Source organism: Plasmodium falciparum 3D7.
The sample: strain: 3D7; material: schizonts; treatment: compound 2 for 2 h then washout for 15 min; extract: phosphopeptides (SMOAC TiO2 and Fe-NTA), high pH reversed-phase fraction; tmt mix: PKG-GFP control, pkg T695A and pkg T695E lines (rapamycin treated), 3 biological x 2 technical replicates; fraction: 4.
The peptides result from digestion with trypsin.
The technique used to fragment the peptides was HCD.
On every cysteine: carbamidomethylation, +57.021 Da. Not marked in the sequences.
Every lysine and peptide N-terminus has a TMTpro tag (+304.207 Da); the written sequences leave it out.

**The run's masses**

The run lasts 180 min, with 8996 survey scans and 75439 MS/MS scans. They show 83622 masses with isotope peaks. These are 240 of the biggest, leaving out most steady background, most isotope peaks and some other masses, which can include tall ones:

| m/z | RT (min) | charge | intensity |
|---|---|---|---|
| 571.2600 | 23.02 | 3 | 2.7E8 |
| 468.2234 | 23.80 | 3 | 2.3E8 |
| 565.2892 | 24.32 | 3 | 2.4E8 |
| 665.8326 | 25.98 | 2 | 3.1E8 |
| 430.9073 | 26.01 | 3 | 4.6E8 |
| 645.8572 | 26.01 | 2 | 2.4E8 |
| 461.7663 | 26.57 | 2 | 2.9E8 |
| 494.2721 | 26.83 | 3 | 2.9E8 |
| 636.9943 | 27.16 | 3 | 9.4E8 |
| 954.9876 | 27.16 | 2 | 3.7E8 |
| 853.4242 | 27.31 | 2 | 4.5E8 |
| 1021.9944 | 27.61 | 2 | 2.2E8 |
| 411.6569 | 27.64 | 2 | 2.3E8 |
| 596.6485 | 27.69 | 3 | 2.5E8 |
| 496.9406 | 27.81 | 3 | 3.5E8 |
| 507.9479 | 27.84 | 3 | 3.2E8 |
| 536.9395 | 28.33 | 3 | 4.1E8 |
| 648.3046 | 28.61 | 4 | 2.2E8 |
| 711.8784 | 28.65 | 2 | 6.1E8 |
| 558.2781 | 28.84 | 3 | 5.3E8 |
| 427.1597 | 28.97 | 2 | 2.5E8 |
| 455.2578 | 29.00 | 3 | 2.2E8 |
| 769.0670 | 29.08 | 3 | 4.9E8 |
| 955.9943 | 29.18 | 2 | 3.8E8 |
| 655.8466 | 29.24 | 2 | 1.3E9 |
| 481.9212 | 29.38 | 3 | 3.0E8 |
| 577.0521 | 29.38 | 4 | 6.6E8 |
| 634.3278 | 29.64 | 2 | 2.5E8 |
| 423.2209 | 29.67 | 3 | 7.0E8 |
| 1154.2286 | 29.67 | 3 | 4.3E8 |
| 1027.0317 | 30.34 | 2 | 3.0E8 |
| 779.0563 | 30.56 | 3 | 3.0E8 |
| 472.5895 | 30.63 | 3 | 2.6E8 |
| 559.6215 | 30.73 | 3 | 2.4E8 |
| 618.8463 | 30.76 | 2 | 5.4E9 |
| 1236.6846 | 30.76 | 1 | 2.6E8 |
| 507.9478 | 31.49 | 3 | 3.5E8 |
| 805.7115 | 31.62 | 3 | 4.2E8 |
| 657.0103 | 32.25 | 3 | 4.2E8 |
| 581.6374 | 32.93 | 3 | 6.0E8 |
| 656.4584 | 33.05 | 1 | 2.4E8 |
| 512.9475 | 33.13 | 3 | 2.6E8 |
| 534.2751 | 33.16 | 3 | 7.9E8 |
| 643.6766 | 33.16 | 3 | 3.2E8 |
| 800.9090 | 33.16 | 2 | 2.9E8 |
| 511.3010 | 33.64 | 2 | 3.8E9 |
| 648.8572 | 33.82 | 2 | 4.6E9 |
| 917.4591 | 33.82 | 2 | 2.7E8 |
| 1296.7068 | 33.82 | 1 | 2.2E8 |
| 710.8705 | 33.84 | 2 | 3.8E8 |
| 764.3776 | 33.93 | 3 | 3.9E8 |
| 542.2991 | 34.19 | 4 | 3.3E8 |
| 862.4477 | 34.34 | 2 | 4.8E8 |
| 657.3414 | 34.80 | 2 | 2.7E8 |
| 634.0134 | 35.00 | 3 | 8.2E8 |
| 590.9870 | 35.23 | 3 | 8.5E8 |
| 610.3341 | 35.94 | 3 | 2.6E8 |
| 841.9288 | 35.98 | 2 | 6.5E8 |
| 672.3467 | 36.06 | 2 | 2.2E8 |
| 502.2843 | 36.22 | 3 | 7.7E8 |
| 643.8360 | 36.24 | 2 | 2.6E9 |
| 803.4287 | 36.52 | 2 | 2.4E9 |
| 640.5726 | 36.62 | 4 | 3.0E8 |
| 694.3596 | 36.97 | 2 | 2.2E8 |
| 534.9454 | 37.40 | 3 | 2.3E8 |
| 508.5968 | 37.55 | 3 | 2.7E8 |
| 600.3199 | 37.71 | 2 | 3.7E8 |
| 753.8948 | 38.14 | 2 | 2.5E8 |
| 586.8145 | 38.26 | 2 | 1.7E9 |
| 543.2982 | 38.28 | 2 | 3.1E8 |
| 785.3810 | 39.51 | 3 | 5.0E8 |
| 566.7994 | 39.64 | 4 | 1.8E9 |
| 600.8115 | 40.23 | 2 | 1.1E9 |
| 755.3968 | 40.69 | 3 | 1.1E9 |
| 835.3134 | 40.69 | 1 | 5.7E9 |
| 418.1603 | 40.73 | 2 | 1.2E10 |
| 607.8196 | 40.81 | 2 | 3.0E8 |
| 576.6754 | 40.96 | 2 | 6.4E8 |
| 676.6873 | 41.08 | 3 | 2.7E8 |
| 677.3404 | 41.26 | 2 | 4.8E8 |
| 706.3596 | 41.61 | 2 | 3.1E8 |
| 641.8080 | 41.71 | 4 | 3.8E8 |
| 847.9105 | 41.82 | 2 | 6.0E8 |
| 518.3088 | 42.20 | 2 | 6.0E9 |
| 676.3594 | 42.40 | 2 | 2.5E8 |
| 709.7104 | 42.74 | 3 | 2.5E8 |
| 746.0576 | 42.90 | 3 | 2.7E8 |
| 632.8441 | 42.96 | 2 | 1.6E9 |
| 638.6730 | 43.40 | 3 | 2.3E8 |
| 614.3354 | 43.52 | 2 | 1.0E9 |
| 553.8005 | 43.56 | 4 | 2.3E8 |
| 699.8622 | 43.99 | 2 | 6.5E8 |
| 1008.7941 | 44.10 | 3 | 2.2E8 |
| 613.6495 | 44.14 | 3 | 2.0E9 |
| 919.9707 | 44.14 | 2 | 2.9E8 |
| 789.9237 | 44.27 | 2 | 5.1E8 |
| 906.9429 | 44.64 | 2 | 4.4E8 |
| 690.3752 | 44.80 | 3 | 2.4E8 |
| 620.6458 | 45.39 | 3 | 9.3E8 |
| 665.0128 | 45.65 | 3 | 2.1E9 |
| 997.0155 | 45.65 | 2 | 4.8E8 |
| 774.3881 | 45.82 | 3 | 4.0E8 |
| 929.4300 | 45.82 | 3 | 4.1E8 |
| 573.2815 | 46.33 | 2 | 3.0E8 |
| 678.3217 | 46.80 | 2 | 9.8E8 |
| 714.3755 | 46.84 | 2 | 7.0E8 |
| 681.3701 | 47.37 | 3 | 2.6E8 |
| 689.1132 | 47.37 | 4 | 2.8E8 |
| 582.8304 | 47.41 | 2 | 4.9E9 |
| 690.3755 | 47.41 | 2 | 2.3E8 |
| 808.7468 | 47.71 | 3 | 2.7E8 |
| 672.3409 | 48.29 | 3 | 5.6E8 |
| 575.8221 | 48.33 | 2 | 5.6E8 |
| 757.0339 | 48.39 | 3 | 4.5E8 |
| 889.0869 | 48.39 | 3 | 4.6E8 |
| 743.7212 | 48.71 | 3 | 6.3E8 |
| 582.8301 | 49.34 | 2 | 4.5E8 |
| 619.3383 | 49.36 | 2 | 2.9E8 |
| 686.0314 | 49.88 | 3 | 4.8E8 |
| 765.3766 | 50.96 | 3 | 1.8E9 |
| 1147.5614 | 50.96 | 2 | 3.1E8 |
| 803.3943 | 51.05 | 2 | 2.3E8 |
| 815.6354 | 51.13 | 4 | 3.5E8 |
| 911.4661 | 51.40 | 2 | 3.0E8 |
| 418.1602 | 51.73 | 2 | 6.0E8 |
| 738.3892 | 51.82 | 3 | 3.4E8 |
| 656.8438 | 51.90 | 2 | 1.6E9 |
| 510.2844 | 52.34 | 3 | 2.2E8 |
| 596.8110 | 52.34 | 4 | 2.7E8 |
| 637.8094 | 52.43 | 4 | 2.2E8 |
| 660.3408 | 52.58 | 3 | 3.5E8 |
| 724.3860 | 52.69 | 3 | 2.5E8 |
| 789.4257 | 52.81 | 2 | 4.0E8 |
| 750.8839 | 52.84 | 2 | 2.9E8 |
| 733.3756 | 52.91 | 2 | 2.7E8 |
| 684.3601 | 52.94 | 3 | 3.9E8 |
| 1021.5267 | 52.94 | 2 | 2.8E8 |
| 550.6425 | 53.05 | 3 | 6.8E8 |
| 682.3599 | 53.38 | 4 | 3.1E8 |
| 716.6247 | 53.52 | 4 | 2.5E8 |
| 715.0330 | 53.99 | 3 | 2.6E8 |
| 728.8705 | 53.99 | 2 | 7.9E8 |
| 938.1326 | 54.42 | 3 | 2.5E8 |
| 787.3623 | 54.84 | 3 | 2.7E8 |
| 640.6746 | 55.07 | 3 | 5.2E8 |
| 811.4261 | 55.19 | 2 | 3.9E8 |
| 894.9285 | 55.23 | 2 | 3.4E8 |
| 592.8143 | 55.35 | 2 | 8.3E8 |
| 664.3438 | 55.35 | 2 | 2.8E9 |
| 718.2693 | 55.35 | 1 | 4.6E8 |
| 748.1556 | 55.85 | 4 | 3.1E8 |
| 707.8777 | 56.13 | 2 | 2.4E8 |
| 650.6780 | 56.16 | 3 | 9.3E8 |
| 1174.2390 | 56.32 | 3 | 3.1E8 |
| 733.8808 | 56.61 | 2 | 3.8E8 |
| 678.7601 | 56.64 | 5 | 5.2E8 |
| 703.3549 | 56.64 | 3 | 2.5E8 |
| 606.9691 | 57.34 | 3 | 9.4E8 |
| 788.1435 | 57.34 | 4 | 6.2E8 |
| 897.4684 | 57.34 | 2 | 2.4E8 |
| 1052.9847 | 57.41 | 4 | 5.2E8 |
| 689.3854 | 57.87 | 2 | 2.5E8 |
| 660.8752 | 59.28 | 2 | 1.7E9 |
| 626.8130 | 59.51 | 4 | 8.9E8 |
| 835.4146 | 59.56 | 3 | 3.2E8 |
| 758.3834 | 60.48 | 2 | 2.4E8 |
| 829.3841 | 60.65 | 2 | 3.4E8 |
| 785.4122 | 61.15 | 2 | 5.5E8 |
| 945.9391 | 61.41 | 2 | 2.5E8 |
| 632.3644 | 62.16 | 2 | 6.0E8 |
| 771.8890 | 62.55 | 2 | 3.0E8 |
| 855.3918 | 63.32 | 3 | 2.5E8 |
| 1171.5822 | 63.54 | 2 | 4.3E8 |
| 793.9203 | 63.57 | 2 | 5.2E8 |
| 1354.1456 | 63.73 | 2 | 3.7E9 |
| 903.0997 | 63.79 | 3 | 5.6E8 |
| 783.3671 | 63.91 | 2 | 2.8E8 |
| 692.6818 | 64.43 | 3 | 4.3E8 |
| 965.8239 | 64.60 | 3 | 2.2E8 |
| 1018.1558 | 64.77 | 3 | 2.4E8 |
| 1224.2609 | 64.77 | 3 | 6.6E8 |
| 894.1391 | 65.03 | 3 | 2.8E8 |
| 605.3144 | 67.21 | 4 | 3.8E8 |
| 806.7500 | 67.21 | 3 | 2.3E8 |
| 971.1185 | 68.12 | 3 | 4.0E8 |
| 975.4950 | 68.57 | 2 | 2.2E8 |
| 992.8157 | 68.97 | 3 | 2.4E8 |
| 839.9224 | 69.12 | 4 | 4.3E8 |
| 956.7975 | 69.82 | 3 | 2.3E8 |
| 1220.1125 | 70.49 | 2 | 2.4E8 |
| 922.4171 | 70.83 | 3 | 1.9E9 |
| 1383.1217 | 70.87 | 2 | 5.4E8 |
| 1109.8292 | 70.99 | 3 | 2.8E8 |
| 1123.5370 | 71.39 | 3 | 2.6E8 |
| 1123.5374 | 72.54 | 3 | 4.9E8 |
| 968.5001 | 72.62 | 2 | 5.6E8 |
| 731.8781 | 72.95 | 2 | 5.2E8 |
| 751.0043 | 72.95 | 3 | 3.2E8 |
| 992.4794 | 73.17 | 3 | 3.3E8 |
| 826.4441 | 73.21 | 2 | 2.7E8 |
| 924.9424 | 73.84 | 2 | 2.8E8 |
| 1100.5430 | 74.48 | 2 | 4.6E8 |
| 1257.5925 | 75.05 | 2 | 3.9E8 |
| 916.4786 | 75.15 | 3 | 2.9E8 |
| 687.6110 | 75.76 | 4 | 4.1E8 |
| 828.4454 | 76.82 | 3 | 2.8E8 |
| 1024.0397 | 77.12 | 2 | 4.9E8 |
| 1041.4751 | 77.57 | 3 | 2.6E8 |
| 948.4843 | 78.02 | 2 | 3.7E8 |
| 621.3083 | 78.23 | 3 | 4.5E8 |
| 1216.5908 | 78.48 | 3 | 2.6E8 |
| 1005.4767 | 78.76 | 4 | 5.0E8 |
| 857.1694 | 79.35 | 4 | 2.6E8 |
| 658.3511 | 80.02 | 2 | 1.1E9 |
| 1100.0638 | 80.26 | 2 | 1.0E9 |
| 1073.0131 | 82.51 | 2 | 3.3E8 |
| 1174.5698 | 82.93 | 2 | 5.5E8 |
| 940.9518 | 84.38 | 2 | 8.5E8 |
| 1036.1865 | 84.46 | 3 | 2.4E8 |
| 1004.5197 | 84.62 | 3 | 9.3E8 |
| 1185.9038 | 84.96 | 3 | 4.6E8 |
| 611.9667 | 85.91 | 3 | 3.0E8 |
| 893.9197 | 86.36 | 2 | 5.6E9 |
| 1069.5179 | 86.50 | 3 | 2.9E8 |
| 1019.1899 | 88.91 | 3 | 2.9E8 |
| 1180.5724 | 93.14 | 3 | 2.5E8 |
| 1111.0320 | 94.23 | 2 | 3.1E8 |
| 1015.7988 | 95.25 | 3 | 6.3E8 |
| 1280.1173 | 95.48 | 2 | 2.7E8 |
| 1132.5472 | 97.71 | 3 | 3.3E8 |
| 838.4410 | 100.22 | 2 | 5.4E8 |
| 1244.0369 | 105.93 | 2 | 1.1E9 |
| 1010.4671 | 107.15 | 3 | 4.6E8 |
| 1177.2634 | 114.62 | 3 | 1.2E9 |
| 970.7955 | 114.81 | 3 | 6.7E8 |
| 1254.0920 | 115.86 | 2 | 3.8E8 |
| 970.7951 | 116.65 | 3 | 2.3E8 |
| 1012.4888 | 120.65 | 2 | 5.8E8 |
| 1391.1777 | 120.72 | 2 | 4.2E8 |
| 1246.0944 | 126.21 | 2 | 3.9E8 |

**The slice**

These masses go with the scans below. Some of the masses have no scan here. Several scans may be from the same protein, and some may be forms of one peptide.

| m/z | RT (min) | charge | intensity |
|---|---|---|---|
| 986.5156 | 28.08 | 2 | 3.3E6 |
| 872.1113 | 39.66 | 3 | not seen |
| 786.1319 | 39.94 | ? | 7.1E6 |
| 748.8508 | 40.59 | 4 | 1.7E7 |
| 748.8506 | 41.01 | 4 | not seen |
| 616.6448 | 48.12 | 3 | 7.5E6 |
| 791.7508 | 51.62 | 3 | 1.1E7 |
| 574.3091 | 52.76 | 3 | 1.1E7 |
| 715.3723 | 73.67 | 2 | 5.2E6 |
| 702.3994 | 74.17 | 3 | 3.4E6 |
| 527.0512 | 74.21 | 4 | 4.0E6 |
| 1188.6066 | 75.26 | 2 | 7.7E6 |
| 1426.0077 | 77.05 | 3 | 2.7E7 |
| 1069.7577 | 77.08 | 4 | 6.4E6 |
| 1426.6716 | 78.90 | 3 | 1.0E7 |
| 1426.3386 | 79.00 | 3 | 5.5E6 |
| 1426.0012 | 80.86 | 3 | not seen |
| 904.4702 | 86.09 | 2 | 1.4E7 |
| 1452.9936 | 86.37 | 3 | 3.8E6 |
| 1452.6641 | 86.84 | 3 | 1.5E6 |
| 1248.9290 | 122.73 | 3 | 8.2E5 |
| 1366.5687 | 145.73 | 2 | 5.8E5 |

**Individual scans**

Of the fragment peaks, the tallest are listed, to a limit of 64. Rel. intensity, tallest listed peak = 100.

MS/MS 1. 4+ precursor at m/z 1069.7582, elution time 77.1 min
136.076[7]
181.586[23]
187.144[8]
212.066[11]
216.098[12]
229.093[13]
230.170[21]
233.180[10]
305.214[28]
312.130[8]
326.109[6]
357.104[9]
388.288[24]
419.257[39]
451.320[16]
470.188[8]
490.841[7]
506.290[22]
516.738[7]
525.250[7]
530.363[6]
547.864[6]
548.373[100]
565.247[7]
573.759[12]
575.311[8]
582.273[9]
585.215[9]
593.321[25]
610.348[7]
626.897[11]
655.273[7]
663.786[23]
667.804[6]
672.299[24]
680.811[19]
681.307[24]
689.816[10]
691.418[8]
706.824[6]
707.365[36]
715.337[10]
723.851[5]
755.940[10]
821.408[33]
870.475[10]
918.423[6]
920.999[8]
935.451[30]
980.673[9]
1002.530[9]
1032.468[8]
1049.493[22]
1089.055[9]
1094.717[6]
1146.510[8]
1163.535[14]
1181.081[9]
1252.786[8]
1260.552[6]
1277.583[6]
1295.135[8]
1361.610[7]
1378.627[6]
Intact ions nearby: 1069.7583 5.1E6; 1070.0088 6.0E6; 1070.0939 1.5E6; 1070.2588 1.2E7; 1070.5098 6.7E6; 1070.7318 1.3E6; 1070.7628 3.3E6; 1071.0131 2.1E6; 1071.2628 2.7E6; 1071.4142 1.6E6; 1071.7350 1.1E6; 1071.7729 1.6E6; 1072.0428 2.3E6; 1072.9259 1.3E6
Fragment matches: [(136.076, "Y immonium"), (216.098, "internal NT"), (229.093, "internal NN"), (305.214, "cleaved tag"), (419.257, "b1+"), (451.320, "y1+"), (490.841, "y3++"), (506.290, "b2+"), (530.363, "y2-H2O+"), (547.864, "y4++"), (548.373, "y2+"), (575.311, "b3-H2O+"), (593.321, "b3+"), (626.897, "y6++"), (691.418, "y7++"), (707.365, "b4+"), (755.940, "y8++"), (821.408, "b5+"), (870.475, "y10++"), (918.423, "b6-NH3+"), (920.999, "y11++"), (935.451, "b6+"), (980.673, "y3+"), (1002.530, "y12++"), (1032.468, "b7-NH3+"), (1049.493, "b7+"), (1094.717, "y4+"), (1146.510, "b8-NH3+"), (1163.535, "b8+"), (1252.786, "y6+"), (1260.552, "b9-NH3+"), (1277.583, "b9+"), (1361.610, "b10-NH3+"), (1378.627, "b10+")]
ID: NSSNNNNNNTIVDIS(ph)DGDYTNDEEGTNKPK
Probability: 90%
Lower-ranked matches: n/a

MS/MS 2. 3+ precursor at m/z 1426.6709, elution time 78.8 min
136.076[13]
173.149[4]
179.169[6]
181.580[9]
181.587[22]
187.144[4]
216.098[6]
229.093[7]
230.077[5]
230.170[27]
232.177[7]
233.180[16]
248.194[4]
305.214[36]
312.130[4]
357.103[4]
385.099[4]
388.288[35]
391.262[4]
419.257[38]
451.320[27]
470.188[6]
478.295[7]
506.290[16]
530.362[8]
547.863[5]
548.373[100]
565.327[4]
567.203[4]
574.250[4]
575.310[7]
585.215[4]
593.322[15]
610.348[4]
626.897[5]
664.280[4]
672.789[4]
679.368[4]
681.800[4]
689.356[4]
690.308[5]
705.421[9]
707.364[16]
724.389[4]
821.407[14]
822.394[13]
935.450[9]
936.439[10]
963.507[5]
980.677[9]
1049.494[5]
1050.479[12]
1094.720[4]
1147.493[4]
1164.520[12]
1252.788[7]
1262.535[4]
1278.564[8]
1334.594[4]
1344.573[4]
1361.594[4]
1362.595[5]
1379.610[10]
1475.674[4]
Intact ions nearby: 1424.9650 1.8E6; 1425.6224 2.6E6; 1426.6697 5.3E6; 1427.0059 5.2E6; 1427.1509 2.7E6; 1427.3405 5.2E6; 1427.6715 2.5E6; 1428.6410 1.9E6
Fragment matches: [(136.076, "Y immonium"), (216.098, "internal NT"), (229.093, "internal NN"), (230.077, "internal NN(deam)"), (305.214, "cleaved tag"), (391.262, "a1+"), (419.257, "b1+"), (451.320, "y1+"), (478.295, "a2+"), (506.290, "b2+"), (530.362, "y2-H2O+"), (547.863, "y4++"), (548.373, "y2+"), (565.327, "a3+"), (575.310, "b3-H2O+"), (593.322, "b3+"), (626.897, "y6++"), (679.368, "a4+"), (689.356, "b4-H2O+"), (705.421, "internal GTNK"), (707.364, "b4+"), (821.407, "b5+"), (935.450, "b6+"), (980.677, "y3+"), (1049.494, "b7+"), (1094.720, "y4+"), (1147.493, "b8-NH3+"), (1164.520, "b8+"), (1252.788, "y6+"), (1278.564, "b9+"), (1361.594, "b10-H2O+"), (1362.595, "b10-NH3+"), (1379.610, "b10+"), (1475.674, "b11-NH3+")]
ID: NSSNNNNN(deam)NTIVDISDGDY(ph)TNDEEGTNKPK at M+1
Probability: 35%
Lower-ranked matches: NSSNNNN(deam)NNTIVDISDGDY(ph)TNDEEGTNKPK at M+1 (20%); NSSNN(deam)NNNNTIVDISDGDY(ph)TNDEEGTNKPK at M+1 (15%); NSSNNN(deam)NNNTIVDISDGDY(ph)TNDEEGTNKPK at M+1 (15%)

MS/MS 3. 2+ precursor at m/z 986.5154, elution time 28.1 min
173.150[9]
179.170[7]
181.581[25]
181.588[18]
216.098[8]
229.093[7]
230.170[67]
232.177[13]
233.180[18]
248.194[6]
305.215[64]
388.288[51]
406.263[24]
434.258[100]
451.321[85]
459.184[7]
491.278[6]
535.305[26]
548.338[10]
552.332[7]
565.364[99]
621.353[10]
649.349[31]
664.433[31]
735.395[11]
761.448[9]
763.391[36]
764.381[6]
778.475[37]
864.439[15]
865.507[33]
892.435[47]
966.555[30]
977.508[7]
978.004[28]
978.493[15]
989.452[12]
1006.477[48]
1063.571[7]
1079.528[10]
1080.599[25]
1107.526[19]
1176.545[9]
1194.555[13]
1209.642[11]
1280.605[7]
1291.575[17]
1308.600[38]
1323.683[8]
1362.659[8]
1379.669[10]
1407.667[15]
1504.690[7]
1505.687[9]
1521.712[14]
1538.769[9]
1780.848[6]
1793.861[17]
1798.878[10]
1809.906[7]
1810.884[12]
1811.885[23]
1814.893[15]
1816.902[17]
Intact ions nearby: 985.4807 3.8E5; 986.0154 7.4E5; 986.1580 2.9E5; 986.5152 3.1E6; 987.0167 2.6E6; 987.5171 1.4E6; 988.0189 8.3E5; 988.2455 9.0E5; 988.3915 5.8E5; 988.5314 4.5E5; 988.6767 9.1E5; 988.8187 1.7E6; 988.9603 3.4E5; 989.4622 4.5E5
Fragment matches: [(216.098, "internal TN"), (229.093, "internal NN"), (305.215, "cleaved tag"), (406.263, "a1+"), (434.258, "b1+"), (451.321, "y1+"), (459.184, "internal TNNE"), (535.305, "b2+"), (548.338, "y2-NH3+"), (565.364, "y2+"), (621.353, "a3+"), (649.349, "b3+"), (664.433, "y3+"), (735.395, "a4+"), (761.448, "y4-NH3+"), (763.391, "b4+"), (778.475, "y4+"), (864.439, "a5+"), (865.507, "y5+"), (892.435, "b5+"), (966.555, "y6+"), (977.508, "p-H2O++"), (978.004, "p-NH3++"), (989.452, "b6-NH3+"), (1006.477, "b6+"), (1063.571, "y7-NH3+"), (1079.528, "a7+"), (1080.599, "y7+"), (1107.526, "b7+"), (1176.545, "b8-H2O+"), (1194.555, "b8+"), (1209.642, "y8+"), (1280.605, "a9+"), (1291.575, "b9-NH3+"), (1308.600, "b9+"), (1323.683, "y9+"), (1379.669, "a10+"), (1407.667, "b10+"), (1504.690, "b11-NH3+"), (1505.687, "b11-NH3+ isotope"), (1521.712, "b11+"), (1538.769, "y11+")]
ID: ETNNENTSNVNK
Probability: 99%
Lower-ranked matches: n/a

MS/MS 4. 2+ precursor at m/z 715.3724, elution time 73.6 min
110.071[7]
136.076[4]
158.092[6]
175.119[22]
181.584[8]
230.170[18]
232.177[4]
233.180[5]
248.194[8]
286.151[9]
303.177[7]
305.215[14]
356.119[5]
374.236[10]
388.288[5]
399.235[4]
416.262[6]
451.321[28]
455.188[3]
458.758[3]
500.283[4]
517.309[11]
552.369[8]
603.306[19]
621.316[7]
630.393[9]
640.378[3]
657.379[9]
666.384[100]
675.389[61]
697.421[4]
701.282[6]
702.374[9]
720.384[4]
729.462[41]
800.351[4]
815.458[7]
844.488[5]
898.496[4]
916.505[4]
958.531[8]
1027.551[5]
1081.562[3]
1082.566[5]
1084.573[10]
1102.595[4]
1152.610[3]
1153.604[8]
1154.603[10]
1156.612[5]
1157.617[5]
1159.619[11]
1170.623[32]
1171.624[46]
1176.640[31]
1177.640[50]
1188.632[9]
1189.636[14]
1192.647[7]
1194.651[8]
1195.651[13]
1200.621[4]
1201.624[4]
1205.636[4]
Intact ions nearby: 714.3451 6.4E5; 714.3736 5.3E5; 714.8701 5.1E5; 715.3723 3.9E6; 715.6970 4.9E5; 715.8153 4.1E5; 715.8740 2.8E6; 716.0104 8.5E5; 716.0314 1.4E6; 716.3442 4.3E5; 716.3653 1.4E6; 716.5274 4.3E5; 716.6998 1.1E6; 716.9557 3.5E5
Fragment matches: [(158.092, "y1-NH3+"), (175.119, "y1+"), (286.151, "y3-NH3+"), (303.177, "y3+"), (305.215, "cleaved tag"), (399.235, "y4-NH3+"), (416.262, "y4+"), (500.283, "y5-NH3+"), (517.309, "y5+"), (603.306, "b3-H3PO4+"), (630.393, "y6+"), (666.384, "p-H3PO4++"), (701.282, "b3+"), (702.374, "b4-H3PO4+"), (729.462, "y7+"), (800.351, "b4+"), (815.458, "b5-H3PO4+"), (844.488, "y8+"), (916.505, "b6-H3PO4+"), (958.531, "y9+")]
ID: S(ph)NDVITLGAR
Probability: 99%
Lower-ranked matches: n/a

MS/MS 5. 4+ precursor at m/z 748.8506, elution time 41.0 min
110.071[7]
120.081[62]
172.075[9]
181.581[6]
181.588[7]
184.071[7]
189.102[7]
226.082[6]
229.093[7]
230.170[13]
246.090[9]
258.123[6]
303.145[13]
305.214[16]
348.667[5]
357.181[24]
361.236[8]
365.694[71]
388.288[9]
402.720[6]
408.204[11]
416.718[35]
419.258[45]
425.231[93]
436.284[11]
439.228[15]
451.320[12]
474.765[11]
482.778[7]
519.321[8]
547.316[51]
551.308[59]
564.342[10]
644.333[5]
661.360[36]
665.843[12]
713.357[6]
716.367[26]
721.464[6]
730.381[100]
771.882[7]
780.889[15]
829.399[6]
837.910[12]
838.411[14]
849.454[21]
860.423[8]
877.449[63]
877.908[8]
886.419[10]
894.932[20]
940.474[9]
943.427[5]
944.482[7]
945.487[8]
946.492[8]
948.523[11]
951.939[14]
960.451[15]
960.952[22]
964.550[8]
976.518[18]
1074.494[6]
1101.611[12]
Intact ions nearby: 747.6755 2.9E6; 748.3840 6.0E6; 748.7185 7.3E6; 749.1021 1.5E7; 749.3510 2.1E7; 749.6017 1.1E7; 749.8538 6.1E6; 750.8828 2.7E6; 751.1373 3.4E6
Fragment matches: no ion series assigned
ID: no reliable match

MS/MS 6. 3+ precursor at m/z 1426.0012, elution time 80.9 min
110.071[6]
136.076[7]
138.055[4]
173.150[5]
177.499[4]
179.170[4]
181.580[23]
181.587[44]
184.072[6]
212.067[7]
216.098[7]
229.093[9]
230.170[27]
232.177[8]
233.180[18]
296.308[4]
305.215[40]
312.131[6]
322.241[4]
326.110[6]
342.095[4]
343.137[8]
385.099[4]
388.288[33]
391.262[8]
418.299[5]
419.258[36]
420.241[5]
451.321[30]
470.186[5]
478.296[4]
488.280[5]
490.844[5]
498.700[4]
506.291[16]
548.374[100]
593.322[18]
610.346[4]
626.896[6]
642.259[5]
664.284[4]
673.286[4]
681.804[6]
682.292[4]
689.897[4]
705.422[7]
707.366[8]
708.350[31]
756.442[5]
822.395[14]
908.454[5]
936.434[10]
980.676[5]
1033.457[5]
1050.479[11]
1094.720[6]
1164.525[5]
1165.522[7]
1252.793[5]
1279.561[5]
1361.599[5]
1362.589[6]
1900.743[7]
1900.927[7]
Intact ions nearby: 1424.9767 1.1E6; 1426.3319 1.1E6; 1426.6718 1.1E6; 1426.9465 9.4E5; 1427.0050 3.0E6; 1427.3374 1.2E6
Fragment matches: [(136.076, "Y immonium"), (305.215, "cleaved tag"), (343.137, "internal NNN"), (391.262, "a1+"), (419.258, "b1+"), (451.321, "y1+"), (478.296, "a2+"), (488.280, "b2-H2O+"), (490.844, "y3++"), (506.291, "b2+"), (548.374, "y2+"), (593.322, "b3+"), (626.896, "y6++"), (705.422, "internal GTNK"), (707.366, "b4+"), (980.676, "y3+"), (1094.720, "y4+"), (1252.793, "y6+"), (1361.599, "b10-NH3+")]
ID: NSSNNNNNNTIVDIS(ph)DGDYTNDEEGTNKPK
Probability: 45%
Lower-ranked matches: NSSNNNNNNTIVDISDGDYT(ph)NDEEGTNKPK (15%); NSSNNNNNNT(ph)IVDISDGDYTNDEEGTNKPK (15%); NSSNNNNNNTIVDISDGDY(ph)TNDEEGTNKPK (10%)

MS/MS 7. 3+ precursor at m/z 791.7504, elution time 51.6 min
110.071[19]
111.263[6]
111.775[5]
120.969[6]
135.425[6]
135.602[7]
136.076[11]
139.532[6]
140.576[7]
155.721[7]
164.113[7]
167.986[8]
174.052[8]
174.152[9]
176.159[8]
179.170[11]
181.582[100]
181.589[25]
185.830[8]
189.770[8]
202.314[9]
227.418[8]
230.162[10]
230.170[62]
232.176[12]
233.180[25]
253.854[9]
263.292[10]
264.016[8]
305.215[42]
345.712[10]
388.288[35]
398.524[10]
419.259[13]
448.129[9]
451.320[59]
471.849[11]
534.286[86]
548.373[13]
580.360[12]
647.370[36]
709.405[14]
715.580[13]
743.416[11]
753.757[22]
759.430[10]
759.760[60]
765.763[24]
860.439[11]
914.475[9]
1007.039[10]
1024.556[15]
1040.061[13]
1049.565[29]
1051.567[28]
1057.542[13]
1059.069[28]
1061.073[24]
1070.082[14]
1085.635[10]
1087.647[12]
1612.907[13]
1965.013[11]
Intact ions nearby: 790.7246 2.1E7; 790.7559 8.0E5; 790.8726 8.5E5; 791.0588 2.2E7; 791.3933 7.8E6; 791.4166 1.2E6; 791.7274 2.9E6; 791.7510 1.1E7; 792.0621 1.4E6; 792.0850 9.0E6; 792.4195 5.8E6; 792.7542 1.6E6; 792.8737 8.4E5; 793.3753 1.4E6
Fragment matches: [(305.215, "cleaved tag"), (419.259, "b1+"), (451.320, "y1+"), (534.286, "b2+"), (580.360, "y2+"), (647.370, "b3+"), (709.405, "y3+")]
ID: NDISS(ph)ETTKEEK
Probability: 35%
Lower-ranked matches: NDIS(ph)SETTKEEK (20%); NDISSET(ph)TKEEK (10%); NDISSETT(ph)KEEK (5%)

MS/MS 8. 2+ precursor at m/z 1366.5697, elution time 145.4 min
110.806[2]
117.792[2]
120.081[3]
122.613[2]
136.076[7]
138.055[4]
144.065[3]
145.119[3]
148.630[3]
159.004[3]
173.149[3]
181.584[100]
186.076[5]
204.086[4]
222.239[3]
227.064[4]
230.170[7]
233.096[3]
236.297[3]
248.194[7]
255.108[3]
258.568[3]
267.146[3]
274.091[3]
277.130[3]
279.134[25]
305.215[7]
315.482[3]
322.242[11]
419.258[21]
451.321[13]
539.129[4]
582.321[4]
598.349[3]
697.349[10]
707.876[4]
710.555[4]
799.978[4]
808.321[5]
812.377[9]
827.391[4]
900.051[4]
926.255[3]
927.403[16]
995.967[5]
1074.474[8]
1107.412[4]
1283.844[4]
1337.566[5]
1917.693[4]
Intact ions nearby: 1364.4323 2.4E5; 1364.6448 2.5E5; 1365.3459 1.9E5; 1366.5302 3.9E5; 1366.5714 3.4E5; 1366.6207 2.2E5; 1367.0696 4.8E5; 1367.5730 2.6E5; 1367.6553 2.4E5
Fragment matches: no ion series assigned
ID: no peptide assigned

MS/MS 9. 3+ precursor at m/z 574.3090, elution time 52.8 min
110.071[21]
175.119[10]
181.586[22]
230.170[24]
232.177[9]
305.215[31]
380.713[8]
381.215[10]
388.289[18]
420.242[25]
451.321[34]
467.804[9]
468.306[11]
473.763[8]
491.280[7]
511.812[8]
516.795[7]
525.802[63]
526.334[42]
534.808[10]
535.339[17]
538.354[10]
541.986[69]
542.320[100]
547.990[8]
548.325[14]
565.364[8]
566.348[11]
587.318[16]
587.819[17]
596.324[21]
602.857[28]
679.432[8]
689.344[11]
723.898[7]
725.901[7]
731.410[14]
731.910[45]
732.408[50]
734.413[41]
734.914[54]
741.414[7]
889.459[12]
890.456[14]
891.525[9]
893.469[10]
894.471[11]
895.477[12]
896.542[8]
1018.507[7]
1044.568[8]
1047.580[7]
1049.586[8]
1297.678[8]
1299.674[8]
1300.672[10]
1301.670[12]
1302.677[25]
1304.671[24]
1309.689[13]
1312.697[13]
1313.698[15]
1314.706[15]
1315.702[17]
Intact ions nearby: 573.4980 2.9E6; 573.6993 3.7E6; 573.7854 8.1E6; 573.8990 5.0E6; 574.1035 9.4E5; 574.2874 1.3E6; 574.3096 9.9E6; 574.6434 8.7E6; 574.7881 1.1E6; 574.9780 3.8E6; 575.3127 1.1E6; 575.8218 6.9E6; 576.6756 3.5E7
Fragment matches: [(305.215, "cleaved tag"), (420.242, "b1+"), (451.321, "y1+"), (467.804, "y5++"), (491.280, "b2+"), (566.348, "y2+"), (679.432, "y3+"), (689.344, "b4-H3PO4+"), (1301.670, "y8+")]
ID: DAES(ph)VRIDK
Probability: 90%
Lower-ranked matches: n/a

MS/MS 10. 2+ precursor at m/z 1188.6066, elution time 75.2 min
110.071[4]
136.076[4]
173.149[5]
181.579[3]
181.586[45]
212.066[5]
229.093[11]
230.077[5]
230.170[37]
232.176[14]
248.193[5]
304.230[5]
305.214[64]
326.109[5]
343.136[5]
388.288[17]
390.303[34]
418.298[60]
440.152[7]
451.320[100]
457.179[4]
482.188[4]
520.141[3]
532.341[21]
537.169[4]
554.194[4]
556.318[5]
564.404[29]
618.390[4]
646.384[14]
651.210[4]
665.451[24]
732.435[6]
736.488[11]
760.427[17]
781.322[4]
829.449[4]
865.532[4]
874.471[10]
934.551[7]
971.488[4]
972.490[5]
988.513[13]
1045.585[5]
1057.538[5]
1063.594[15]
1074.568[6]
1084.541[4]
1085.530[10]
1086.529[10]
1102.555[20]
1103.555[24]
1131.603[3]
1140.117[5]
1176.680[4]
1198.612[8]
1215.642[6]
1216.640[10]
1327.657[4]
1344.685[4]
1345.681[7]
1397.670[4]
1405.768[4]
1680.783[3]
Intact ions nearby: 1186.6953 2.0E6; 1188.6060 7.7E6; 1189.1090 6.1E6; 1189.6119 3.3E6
Fragment matches: [(229.093, "internal NN"), (305.214, "cleaved tag"), (343.136, "internal NNN"), (390.303, "a1+"), (418.298, "b1+"), (451.320, "y1+"), (457.179, "internal NNNN"), (532.341, "b2+"), (564.404, "y2+"), (618.390, "a3+"), (646.384, "b3+"), (665.451, "y3+"), (732.435, "a4+"), (736.488, "y4+"), (760.427, "b4+"), (865.532, "y5+"), (874.471, "b5+"), (934.551, "y6-H3PO4+"), (971.488, "b6-NH3+"), (972.490, "b6-NH3+ isotope"), (988.513, "b6+"), (1063.594, "y7-H3PO4+"), (1074.568, "a7+"), (1084.541, "b7-H2O+"), (1085.530, "b7-NH3+"), (1086.529, "b7-NH3+ isotope"), (1102.555, "b7+"), (1103.555, "b7+ isotope"), (1176.680, "y8-H3PO4+"), (1198.612, "b8-NH3+"), (1215.642, "b8+"), (1327.657, "b9-NH3+"), (1344.685, "b9+"), (1345.681, "b9+ isotope")]
ID: INNNNNNIES(ph)EATIK
Probability: 99%
Lower-ranked matches: n/a

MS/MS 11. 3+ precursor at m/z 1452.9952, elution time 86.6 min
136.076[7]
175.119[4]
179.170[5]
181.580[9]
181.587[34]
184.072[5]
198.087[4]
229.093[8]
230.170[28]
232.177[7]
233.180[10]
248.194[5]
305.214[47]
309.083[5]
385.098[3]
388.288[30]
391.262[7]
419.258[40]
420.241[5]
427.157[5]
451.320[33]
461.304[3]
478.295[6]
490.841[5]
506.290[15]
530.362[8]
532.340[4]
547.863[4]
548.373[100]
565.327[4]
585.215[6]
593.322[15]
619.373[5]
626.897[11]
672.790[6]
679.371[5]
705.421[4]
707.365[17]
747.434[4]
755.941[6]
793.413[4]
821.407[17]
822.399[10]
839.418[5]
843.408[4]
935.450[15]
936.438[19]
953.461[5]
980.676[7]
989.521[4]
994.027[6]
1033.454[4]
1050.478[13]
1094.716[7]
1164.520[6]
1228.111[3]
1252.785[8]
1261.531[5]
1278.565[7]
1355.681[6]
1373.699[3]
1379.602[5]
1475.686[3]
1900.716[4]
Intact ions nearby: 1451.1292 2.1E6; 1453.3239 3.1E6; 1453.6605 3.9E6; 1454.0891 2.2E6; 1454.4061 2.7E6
Compared with scan 1, this peptide measures about 80.96 Da heavier. Shared peaks include that scan's y2+, y3+, y3++, y4+, y4++, y6+, y6++ and y8++.
Fragment matches: [(136.076, "Y immonium"), (229.093, "internal NN"), (305.214, "cleaved tag"), (391.262, "a1+"), (419.258, "b1+"), (451.320, "y1+"), (478.295, "a2+"), (490.841, "y3++"), (506.290, "b2+"), (530.362, "y2-H2O+"), (547.863, "y4++"), (548.373, "y2+"), (565.327, "a3+"), (593.322, "b3+"), (626.897, "y6++"), (679.371, "a4+"), (705.421, "internal GTNK"), (707.365, "b4+"), (747.434, "y8-NH3++"), (755.941, "y8++"), (793.413, "a5+"), (821.407, "b5+"), (935.450, "b6+"), (980.676, "y3+"), (1033.454, "b7-NH3+"), (1050.478, "b7+"), (1094.716, "y4+"), (1164.520, "b8+"), (1252.785, "y6+"), (1261.531, "b9-NH3+"), (1278.565, "b9+"), (1379.602, "b10+")]
ID: NSSNNNN(deam)NNTIVDISDGDY(ph)T(ph)NDEEGTNKPK
Probability: 60%
Lower-ranked matches: NSSNNN(deam)NNNTIVDISDGDY(ph)T(ph)NDEEGTNKPK (25%)

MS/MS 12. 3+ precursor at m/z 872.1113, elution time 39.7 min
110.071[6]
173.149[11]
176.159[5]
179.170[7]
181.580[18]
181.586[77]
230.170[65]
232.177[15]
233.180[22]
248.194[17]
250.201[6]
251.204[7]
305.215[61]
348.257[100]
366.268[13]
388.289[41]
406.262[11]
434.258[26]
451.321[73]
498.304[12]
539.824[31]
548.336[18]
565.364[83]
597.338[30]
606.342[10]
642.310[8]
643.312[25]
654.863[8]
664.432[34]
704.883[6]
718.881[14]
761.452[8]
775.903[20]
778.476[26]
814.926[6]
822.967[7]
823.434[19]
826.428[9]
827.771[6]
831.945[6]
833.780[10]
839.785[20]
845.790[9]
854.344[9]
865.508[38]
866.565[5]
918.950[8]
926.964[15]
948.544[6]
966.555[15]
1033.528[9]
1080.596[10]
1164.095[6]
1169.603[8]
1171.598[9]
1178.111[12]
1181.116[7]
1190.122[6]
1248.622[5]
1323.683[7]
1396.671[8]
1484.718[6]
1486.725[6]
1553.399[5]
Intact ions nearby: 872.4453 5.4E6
Against scan 3, this peptide measures about 642.30 Da heavier. Recurring here: scan 3's y1+, y2+, y3+, y4+, y5+, y6+, y7+ and y9+.
Fragment matches: [(305.215, "cleaved tag"), (406.262, "a1+"), (434.258, "b1+"), (451.321, "y1+"), (498.304, "b3++"), (539.824, "b4-H3PO4++"), (548.336, "y2-NH3+"), (565.364, "y2+"), (597.338, "b5-H3PO4++"), (664.432, "y3+"), (718.881, "b7-H3PO4++"), (761.452, "y4-NH3+"), (775.903, "b8-H3PO4++"), (778.476, "y4+"), (826.428, "b9-H3PO4++"), (865.508, "y5+"), (866.565, "b2+"), (926.964, "b11-H3PO4++"), (948.544, "y6-H2O+"), (966.555, "y6+"), (1033.528, "b13-H3PO4++"), (1080.596, "y7+"), (1323.683, "y9+")]
ID: EKET(ph)N(deam)NENTSNVNK
Probability: 90%
Lower-ranked matches: n/a

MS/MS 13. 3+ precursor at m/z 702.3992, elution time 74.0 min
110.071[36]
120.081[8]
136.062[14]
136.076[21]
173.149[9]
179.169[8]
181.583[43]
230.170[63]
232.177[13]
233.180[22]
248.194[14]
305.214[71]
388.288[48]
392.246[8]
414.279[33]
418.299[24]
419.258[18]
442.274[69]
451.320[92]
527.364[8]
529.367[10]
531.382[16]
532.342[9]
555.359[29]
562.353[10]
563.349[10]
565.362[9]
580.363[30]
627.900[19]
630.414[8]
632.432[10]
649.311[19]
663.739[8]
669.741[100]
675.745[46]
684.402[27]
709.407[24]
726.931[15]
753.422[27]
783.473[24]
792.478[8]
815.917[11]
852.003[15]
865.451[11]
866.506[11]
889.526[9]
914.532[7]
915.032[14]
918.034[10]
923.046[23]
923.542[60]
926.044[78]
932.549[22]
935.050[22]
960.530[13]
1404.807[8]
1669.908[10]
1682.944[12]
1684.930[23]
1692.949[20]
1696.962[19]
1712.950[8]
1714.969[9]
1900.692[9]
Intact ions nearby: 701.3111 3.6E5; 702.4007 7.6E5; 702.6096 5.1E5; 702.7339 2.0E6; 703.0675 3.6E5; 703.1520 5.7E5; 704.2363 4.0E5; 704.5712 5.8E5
Fragment matches: [(110.071, "H immonium"), (305.214, "cleaved tag"), (414.279, "a1+"), (442.274, "b1+"), (451.320, "y1+"), (527.364, "a2+"), (555.359, "b2+"), (562.353, "y2-H2O+"), (580.363, "y2+"), (627.900, "y5++"), (669.741, "p-H3PO4+++"), (684.402, "b3+"), (709.407, "y3+"), (726.931, "y7-H3PO4++"), (753.422, "b4-H3PO4+"), (783.473, "y8-H3PO4++"), (866.506, "b5-H3PO4+")]
ID: HLES(ph)LKEEK
Probability: 99%
Lower-ranked matches: n/a

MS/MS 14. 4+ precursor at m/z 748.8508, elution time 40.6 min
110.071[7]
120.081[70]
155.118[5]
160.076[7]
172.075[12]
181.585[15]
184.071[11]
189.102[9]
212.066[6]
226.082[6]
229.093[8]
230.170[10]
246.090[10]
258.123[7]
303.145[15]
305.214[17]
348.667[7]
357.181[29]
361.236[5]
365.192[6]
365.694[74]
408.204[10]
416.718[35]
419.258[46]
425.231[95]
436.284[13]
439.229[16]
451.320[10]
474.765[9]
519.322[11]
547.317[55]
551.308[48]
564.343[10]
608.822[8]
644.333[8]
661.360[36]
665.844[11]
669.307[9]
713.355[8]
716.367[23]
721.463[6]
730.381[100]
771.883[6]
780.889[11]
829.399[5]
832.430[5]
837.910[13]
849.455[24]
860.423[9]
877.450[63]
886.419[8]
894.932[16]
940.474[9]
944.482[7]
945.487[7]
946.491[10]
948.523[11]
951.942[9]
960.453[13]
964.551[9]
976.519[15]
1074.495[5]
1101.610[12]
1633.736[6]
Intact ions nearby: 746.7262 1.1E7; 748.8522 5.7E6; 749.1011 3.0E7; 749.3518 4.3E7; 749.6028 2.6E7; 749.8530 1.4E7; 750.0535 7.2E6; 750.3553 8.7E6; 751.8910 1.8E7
Fragment matches: no ion series assigned
ID: not identified

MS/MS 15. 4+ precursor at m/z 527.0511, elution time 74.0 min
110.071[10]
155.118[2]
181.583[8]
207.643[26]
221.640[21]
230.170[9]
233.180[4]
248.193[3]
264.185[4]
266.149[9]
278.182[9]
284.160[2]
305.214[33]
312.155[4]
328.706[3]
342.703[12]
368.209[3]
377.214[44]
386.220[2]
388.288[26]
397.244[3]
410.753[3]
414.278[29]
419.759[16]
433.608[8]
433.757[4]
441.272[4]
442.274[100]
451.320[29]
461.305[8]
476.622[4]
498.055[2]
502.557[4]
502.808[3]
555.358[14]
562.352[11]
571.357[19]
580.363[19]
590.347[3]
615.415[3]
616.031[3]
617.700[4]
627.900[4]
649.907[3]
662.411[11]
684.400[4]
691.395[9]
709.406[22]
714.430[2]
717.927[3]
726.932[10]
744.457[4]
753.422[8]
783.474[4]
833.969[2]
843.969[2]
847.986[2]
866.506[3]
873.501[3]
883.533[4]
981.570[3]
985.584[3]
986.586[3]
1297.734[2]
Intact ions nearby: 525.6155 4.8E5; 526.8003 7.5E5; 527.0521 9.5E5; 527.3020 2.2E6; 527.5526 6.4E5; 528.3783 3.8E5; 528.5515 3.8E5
The same neutral mass as scan 13, at another charge and at about the same time. Shared peaks include scan 13's b1+, b2+, b3+, y1+, y2+, y3+ and y5++.
Fragment matches: [(110.071, "H immonium"), (221.640, "b1++"), (278.182, "b2++"), (305.214, "cleaved tag"), (342.703, "b3++"), (377.214, "b4-H3PO4++"), (414.278, "a1+"), (433.757, "b5-H3PO4++"), (442.274, "b1+"), (451.320, "y1+"), (502.557, "p-H3PO4++++"), (502.808, "p-H3PO4++++ isotope"), (555.358, "b2+"), (562.352, "y2-H2O+"), (571.357, "y4++"), (580.363, "y2+"), (627.900, "y5++"), (649.907, "b6-H3PO4++"), (662.411, "y6-H3PO4++"), (684.400, "b3+"), (691.395, "y3-H2O+"), (709.406, "y3+"), (714.430, "b7-H3PO4++"), (726.932, "y7-H3PO4++"), (753.422, "b4-H3PO4+"), (783.474, "y8-H3PO4++"), (866.506, "b5-H3PO4+")]
ID: HLES(ph)LKEEK
Probability: 99%
Lower-ranked matches: n/a

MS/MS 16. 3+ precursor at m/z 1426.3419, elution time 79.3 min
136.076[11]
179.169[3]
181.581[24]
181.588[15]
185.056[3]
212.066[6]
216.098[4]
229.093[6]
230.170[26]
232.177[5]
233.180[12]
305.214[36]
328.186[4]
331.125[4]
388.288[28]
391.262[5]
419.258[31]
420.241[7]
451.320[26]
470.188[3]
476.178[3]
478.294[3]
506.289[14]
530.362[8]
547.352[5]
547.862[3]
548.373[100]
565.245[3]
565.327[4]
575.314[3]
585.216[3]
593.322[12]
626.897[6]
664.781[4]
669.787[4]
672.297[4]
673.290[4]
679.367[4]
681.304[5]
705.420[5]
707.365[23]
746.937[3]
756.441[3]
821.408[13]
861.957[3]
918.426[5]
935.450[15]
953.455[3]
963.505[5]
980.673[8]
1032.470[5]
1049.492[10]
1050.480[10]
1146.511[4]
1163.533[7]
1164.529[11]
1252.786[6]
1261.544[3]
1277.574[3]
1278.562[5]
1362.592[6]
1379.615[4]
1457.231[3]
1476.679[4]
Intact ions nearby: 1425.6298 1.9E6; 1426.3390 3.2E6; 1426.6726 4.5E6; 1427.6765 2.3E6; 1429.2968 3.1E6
Fragment matches: [(136.076, "Y immonium"), (216.098, "internal TN"), (229.093, "internal NN"), (305.214, "cleaved tag"), (328.186, "internal IVD"), (331.125, "internal NN(deam)T"), (391.262, "a1+"), (419.258, "b1+"), (451.320, "y1+"), (478.294, "a2+"), (506.289, "b2+"), (530.362, "y2-H2O+"), (547.352, "internal NK"), (547.862, "y4++"), (548.373, "y2+"), (565.327, "a3+"), (575.314, "b3-H2O+"), (593.322, "b3+"), (626.897, "y6++"), (679.367, "a4+"), (705.420, "internal GTNK"), (707.365, "b4+"), (746.937, "y8-H2O++"), (821.408, "b5+"), (861.957, "y10-NH3++"), (918.426, "b6-NH3+"), (935.450, "b6+"), (980.673, "y3+"), (1032.470, "b7-NH3+"), (1049.492, "b7+"), (1146.511, "b8-NH3+"), (1163.533, "b8+"), (1252.786, "y6+"), (1261.544, "b9-NH3+"), (1278.562, "b9+"), (1362.592, "b10-NH3+"), (1379.615, "b10+")]
ID: NSSNNNNNN(deam)TIVDISDGDY(ph)TNDEEGTNKPK
Probability: 45%
Lower-ranked matches: NSSNNNNN(deam)NTIVDISDGDY(ph)TNDEEGTNKPK (15%); NSSNNNN(deam)NNTIVDISDGDY(ph)TNDEEGTNKPK (10%); NSSNNNNNNTIVDISDGDY(ph)TNDEEGTNKPK at M+1 (5%)

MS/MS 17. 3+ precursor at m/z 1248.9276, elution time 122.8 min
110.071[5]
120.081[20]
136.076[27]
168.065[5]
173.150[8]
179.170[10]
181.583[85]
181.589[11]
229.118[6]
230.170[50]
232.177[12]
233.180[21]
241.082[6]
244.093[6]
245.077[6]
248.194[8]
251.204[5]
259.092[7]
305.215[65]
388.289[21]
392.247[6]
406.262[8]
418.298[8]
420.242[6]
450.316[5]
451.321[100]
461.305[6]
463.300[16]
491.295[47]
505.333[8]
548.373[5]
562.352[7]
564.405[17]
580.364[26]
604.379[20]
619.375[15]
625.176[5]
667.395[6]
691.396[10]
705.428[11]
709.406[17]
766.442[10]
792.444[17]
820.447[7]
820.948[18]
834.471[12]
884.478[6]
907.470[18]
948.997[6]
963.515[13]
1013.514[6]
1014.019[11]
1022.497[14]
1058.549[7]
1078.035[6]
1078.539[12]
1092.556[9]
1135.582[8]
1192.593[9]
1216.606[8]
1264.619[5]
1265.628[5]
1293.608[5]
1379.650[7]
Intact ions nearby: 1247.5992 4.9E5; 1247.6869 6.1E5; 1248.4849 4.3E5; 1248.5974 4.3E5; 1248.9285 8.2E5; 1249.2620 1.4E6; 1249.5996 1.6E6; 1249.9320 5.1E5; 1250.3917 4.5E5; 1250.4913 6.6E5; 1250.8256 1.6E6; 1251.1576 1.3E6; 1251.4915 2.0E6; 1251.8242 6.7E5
Fragment matches: [(229.118, "internal ID"), (241.082, "internal EE-H2O"), (244.093, "internal DQ"), (245.077, "internal DE"), (259.092, "internal EE"), (305.215, "cleaved tag"), (451.321, "y1+"), (463.300, "a1+"), (491.295, "b1+"), (562.352, "y2-H2O+"), (580.364, "y2+"), (604.379, "b2+"), (691.396, "y3-H2O+"), (705.428, "b3+"), (709.406, "y3+"), (792.444, "y4-H3PO4+"), (820.447, "b8++"), (834.471, "b4+"), (884.478, "b9++"), (907.470, "y5-H3PO4+"), (948.997, "b10++"), (963.515, "b5+"), (1013.514, "b11++"), (1014.019, "b11++ isotope"), (1022.497, "y6-H3PO4+"), (1078.035, "b12++"), (1078.539, "b12++ isotope"), (1092.556, "b6+"), (1135.582, "y7-H3PO4+"), (1264.619, "y8-H3PO4+"), (1265.628, "y8-H3PO4+ isotope"), (1379.650, "y9-H3PO4+")]
ID: WLTEEEKDQEEEIDELDDT(ph)EEK
Probability: 99%
Lower-ranked matches: n/a

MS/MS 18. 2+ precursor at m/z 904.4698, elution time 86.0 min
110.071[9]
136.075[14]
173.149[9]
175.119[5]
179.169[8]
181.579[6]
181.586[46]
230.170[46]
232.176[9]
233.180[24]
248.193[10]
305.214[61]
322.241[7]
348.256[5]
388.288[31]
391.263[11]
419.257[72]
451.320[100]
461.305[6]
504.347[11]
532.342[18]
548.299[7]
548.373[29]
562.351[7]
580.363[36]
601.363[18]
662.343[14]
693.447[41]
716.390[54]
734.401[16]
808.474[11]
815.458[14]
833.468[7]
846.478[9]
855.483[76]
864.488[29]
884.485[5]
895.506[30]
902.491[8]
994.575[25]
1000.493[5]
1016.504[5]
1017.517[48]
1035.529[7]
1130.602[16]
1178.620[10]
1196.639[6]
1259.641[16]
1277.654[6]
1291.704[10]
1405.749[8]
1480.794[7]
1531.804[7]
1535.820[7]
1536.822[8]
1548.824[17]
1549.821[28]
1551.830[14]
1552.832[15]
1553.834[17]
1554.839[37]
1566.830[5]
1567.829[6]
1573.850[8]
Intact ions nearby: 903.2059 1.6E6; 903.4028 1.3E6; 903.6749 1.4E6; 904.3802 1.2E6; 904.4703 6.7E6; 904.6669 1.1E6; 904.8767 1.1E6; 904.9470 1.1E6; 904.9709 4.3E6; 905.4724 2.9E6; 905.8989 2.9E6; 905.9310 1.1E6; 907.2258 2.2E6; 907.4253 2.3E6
Fragment matches: [(305.214, "cleaved tag"), (391.263, "a1+"), (419.257, "b1+"), (451.320, "y1+"), (504.347, "a2+"), (532.342, "b2+"), (562.351, "y2-H2O+"), (580.363, "y2+"), (601.363, "b3-H3PO4+"), (693.447, "y3+"), (716.390, "b4-H3PO4+"), (808.474, "y4+"), (815.458, "b5-H3PO4+"), (855.483, "p-H3PO4++"), (895.506, "y5+"), (902.491, "b6-H3PO4+"), (994.575, "y6+"), (1017.517, "b7-H3PO4+"), (1130.602, "b8-H3PO4+"), (1178.620, "y8-H3PO4+"), (1259.641, "b9-H3PO4+"), (1291.704, "y9-H3PO4+")]
ID: NIS(ph)DVSDIEK
Probability: 99%
Lower-ranked matches: n/a

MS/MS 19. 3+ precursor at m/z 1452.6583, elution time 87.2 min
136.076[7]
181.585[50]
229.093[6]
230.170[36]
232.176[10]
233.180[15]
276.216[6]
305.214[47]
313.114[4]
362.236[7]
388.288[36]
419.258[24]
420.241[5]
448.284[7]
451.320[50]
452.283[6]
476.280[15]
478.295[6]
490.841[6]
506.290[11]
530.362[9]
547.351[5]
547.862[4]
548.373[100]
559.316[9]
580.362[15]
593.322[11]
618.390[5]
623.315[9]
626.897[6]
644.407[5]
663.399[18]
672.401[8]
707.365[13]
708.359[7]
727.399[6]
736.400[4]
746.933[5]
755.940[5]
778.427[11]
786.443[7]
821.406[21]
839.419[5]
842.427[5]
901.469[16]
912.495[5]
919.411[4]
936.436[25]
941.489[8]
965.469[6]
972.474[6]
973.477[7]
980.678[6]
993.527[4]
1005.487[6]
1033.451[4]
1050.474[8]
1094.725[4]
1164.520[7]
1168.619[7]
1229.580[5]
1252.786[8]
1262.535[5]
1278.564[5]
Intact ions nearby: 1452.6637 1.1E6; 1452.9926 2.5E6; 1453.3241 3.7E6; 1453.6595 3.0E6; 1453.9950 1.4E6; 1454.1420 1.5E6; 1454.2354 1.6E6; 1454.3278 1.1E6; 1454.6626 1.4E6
Fragment matches: [(136.076, "Y immonium"), (305.214, "cleaved tag"), (419.258, "b1+"), (451.320, "y1+"), (478.295, "a2+"), (490.841, "y3++"), (506.290, "b2+"), (530.362, "y2-H2O+"), (547.862, "y4++"), (548.373, "y2+"), (593.322, "b3+"), (618.390, "y6-NH3++"), (626.897, "y6++"), (644.407, "internal NKP"), (707.365, "b4+"), (746.933, "y8-H2O++"), (755.940, "y8++"), (821.406, "b5+"), (980.678, "y3+"), (993.527, "y12-H3PO4++"), (1094.725, "y4+"), (1252.786, "y6+")]
ID: NSSNNNNNNT(ph)IVDISDGDYT(ph)NDEEGTNKPK
Probability: 35%
Lower-ranked matches: NSSNNNNNNTIVDIS(ph)DGDYT(ph)NDEEGTNKPK (25%); NSSNNNNNNT(ph)IVDIS(ph)DGDYTNDEEGTNKPK (15%); NSSNNNNNNT(ph)IVDISDGDY(ph)TNDEEGTNKPK (5%)

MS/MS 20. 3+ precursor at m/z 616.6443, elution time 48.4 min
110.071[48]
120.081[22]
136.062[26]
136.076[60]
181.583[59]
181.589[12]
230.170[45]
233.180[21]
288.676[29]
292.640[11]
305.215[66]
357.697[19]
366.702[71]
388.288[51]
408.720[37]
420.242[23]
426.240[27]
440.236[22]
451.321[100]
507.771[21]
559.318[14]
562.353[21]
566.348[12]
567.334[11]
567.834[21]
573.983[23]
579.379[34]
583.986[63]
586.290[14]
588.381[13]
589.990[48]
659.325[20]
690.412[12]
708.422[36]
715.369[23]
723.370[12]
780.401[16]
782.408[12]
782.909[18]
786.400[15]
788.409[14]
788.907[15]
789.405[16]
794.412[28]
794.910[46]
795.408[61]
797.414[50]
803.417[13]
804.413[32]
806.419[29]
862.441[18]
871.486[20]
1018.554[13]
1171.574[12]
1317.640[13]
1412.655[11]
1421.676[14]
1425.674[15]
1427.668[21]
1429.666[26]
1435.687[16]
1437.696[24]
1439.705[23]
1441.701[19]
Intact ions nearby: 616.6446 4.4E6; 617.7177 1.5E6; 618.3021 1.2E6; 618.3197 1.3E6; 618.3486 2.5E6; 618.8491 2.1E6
Fragment matches: [(120.081, "F immonium"), (136.076, "Y immonium"), (288.676, "b2++"), (305.215, "cleaved tag"), (366.702, "b4-H3PO4++"), (420.242, "b1+"), (440.236, "b5-H3PO4++"), (451.321, "y1+"), (559.318, "b2-NH3+"), (562.353, "y2-NH3+"), (579.379, "y2+"), (583.986, "p-H3PO4+++"), (586.290, "b7-H3PO4++"), (690.412, "y3-H2O+"), (708.422, "y3+"), (871.486, "y4+"), (1018.554, "y5+"), (1171.574, "b7-H3PO4+")]
ID: DRSS(ph)FYEQK
Probability: 75%
Lower-ranked matches: DRS(ph)SFYEQK (20%)

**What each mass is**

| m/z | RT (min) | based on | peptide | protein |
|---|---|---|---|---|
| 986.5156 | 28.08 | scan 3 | ETNNENTSNVNK | PF11_0207 |
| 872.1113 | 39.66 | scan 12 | EKET(ph)N(deam)NENTSNVNK | PF11_0207 |
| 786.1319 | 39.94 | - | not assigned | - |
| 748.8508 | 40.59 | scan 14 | not assigned | - |
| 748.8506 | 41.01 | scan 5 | not assigned | - |
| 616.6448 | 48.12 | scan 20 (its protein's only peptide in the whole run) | DRSS(ph)FYEQK (site uncertain) | Uncharacterized protein (A0A5K1K976) (rests on one peptide) |
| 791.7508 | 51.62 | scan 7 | NDISS(ph)ETTKEEK (only a guess) | PF11_0207, if the peptide is right |
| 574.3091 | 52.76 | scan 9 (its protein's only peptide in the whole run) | DAES(ph)VRIDK | Uncharacterized protein (Q8ILR4) (rests on one peptide) |
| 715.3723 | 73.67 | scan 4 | S(ph)NDVITLGAR | PF11_0207 |
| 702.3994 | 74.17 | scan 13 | HLES(ph)LKEEK | PF11_0207 |
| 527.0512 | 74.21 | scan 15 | HLES(ph)LKEEK | PF11_0207 |
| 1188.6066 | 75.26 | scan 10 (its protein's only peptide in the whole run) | INNNNNNIES(ph)EATIK | Cysteine protease ATG4, putative (Q8ILS3) (rests on one peptide) |
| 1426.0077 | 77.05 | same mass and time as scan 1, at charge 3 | NSSNNNNNNTIVDIS(ph)DGDYTNDEEGTNKPK | AAT1 |
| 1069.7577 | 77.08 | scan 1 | NSSNNNNNNTIVDIS(ph)DGDYTNDEEGTNKPK | AAT1 |
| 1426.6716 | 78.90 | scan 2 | NSSNNNNN(deam)NTIVDISDGDY(ph)TNDEEGTNKPK at M+1 (uncertain) | AAT1 |
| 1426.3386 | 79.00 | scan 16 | NSSNNNNNN(deam)TIVDISDGDY(ph)TNDEEGTNKPK (only a guess) | AAT1, if the peptide is right |
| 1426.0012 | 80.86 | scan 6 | NSSNNNNNNTIVDIS(ph)DGDYTNDEEGTNKPK (site uncertain) | AAT1 |
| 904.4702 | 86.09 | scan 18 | NIS(ph)DVSDIEK | PF11_0207 |
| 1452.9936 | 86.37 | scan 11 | NSSNNNN(deam)NNTIVDISDGDY(ph)T(ph)NDEEGTNKPK (uncertain) | AAT1 |
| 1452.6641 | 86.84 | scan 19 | NSSNNNNNNT(ph)IVDISDGDYT(ph)NDEEGTNKPK (only a guess) | AAT1, if the peptide is right |
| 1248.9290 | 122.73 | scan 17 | WLTEEEKDQEEEIDELDDT(ph)EEK | PF11_0207 |
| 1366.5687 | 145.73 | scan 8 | not assigned | - |

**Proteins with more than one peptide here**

- Scans 3, 4, 12, 13, 15, 17 and 18: 6 peptides of Uncharacterized protein PF3D7_1120000 (PF11_0207, Q8IIG7). These scans cover residues 68-81, 95-104, 752-760 and 1023-1054 of its 1070 residues. Scan 7 may belong here too.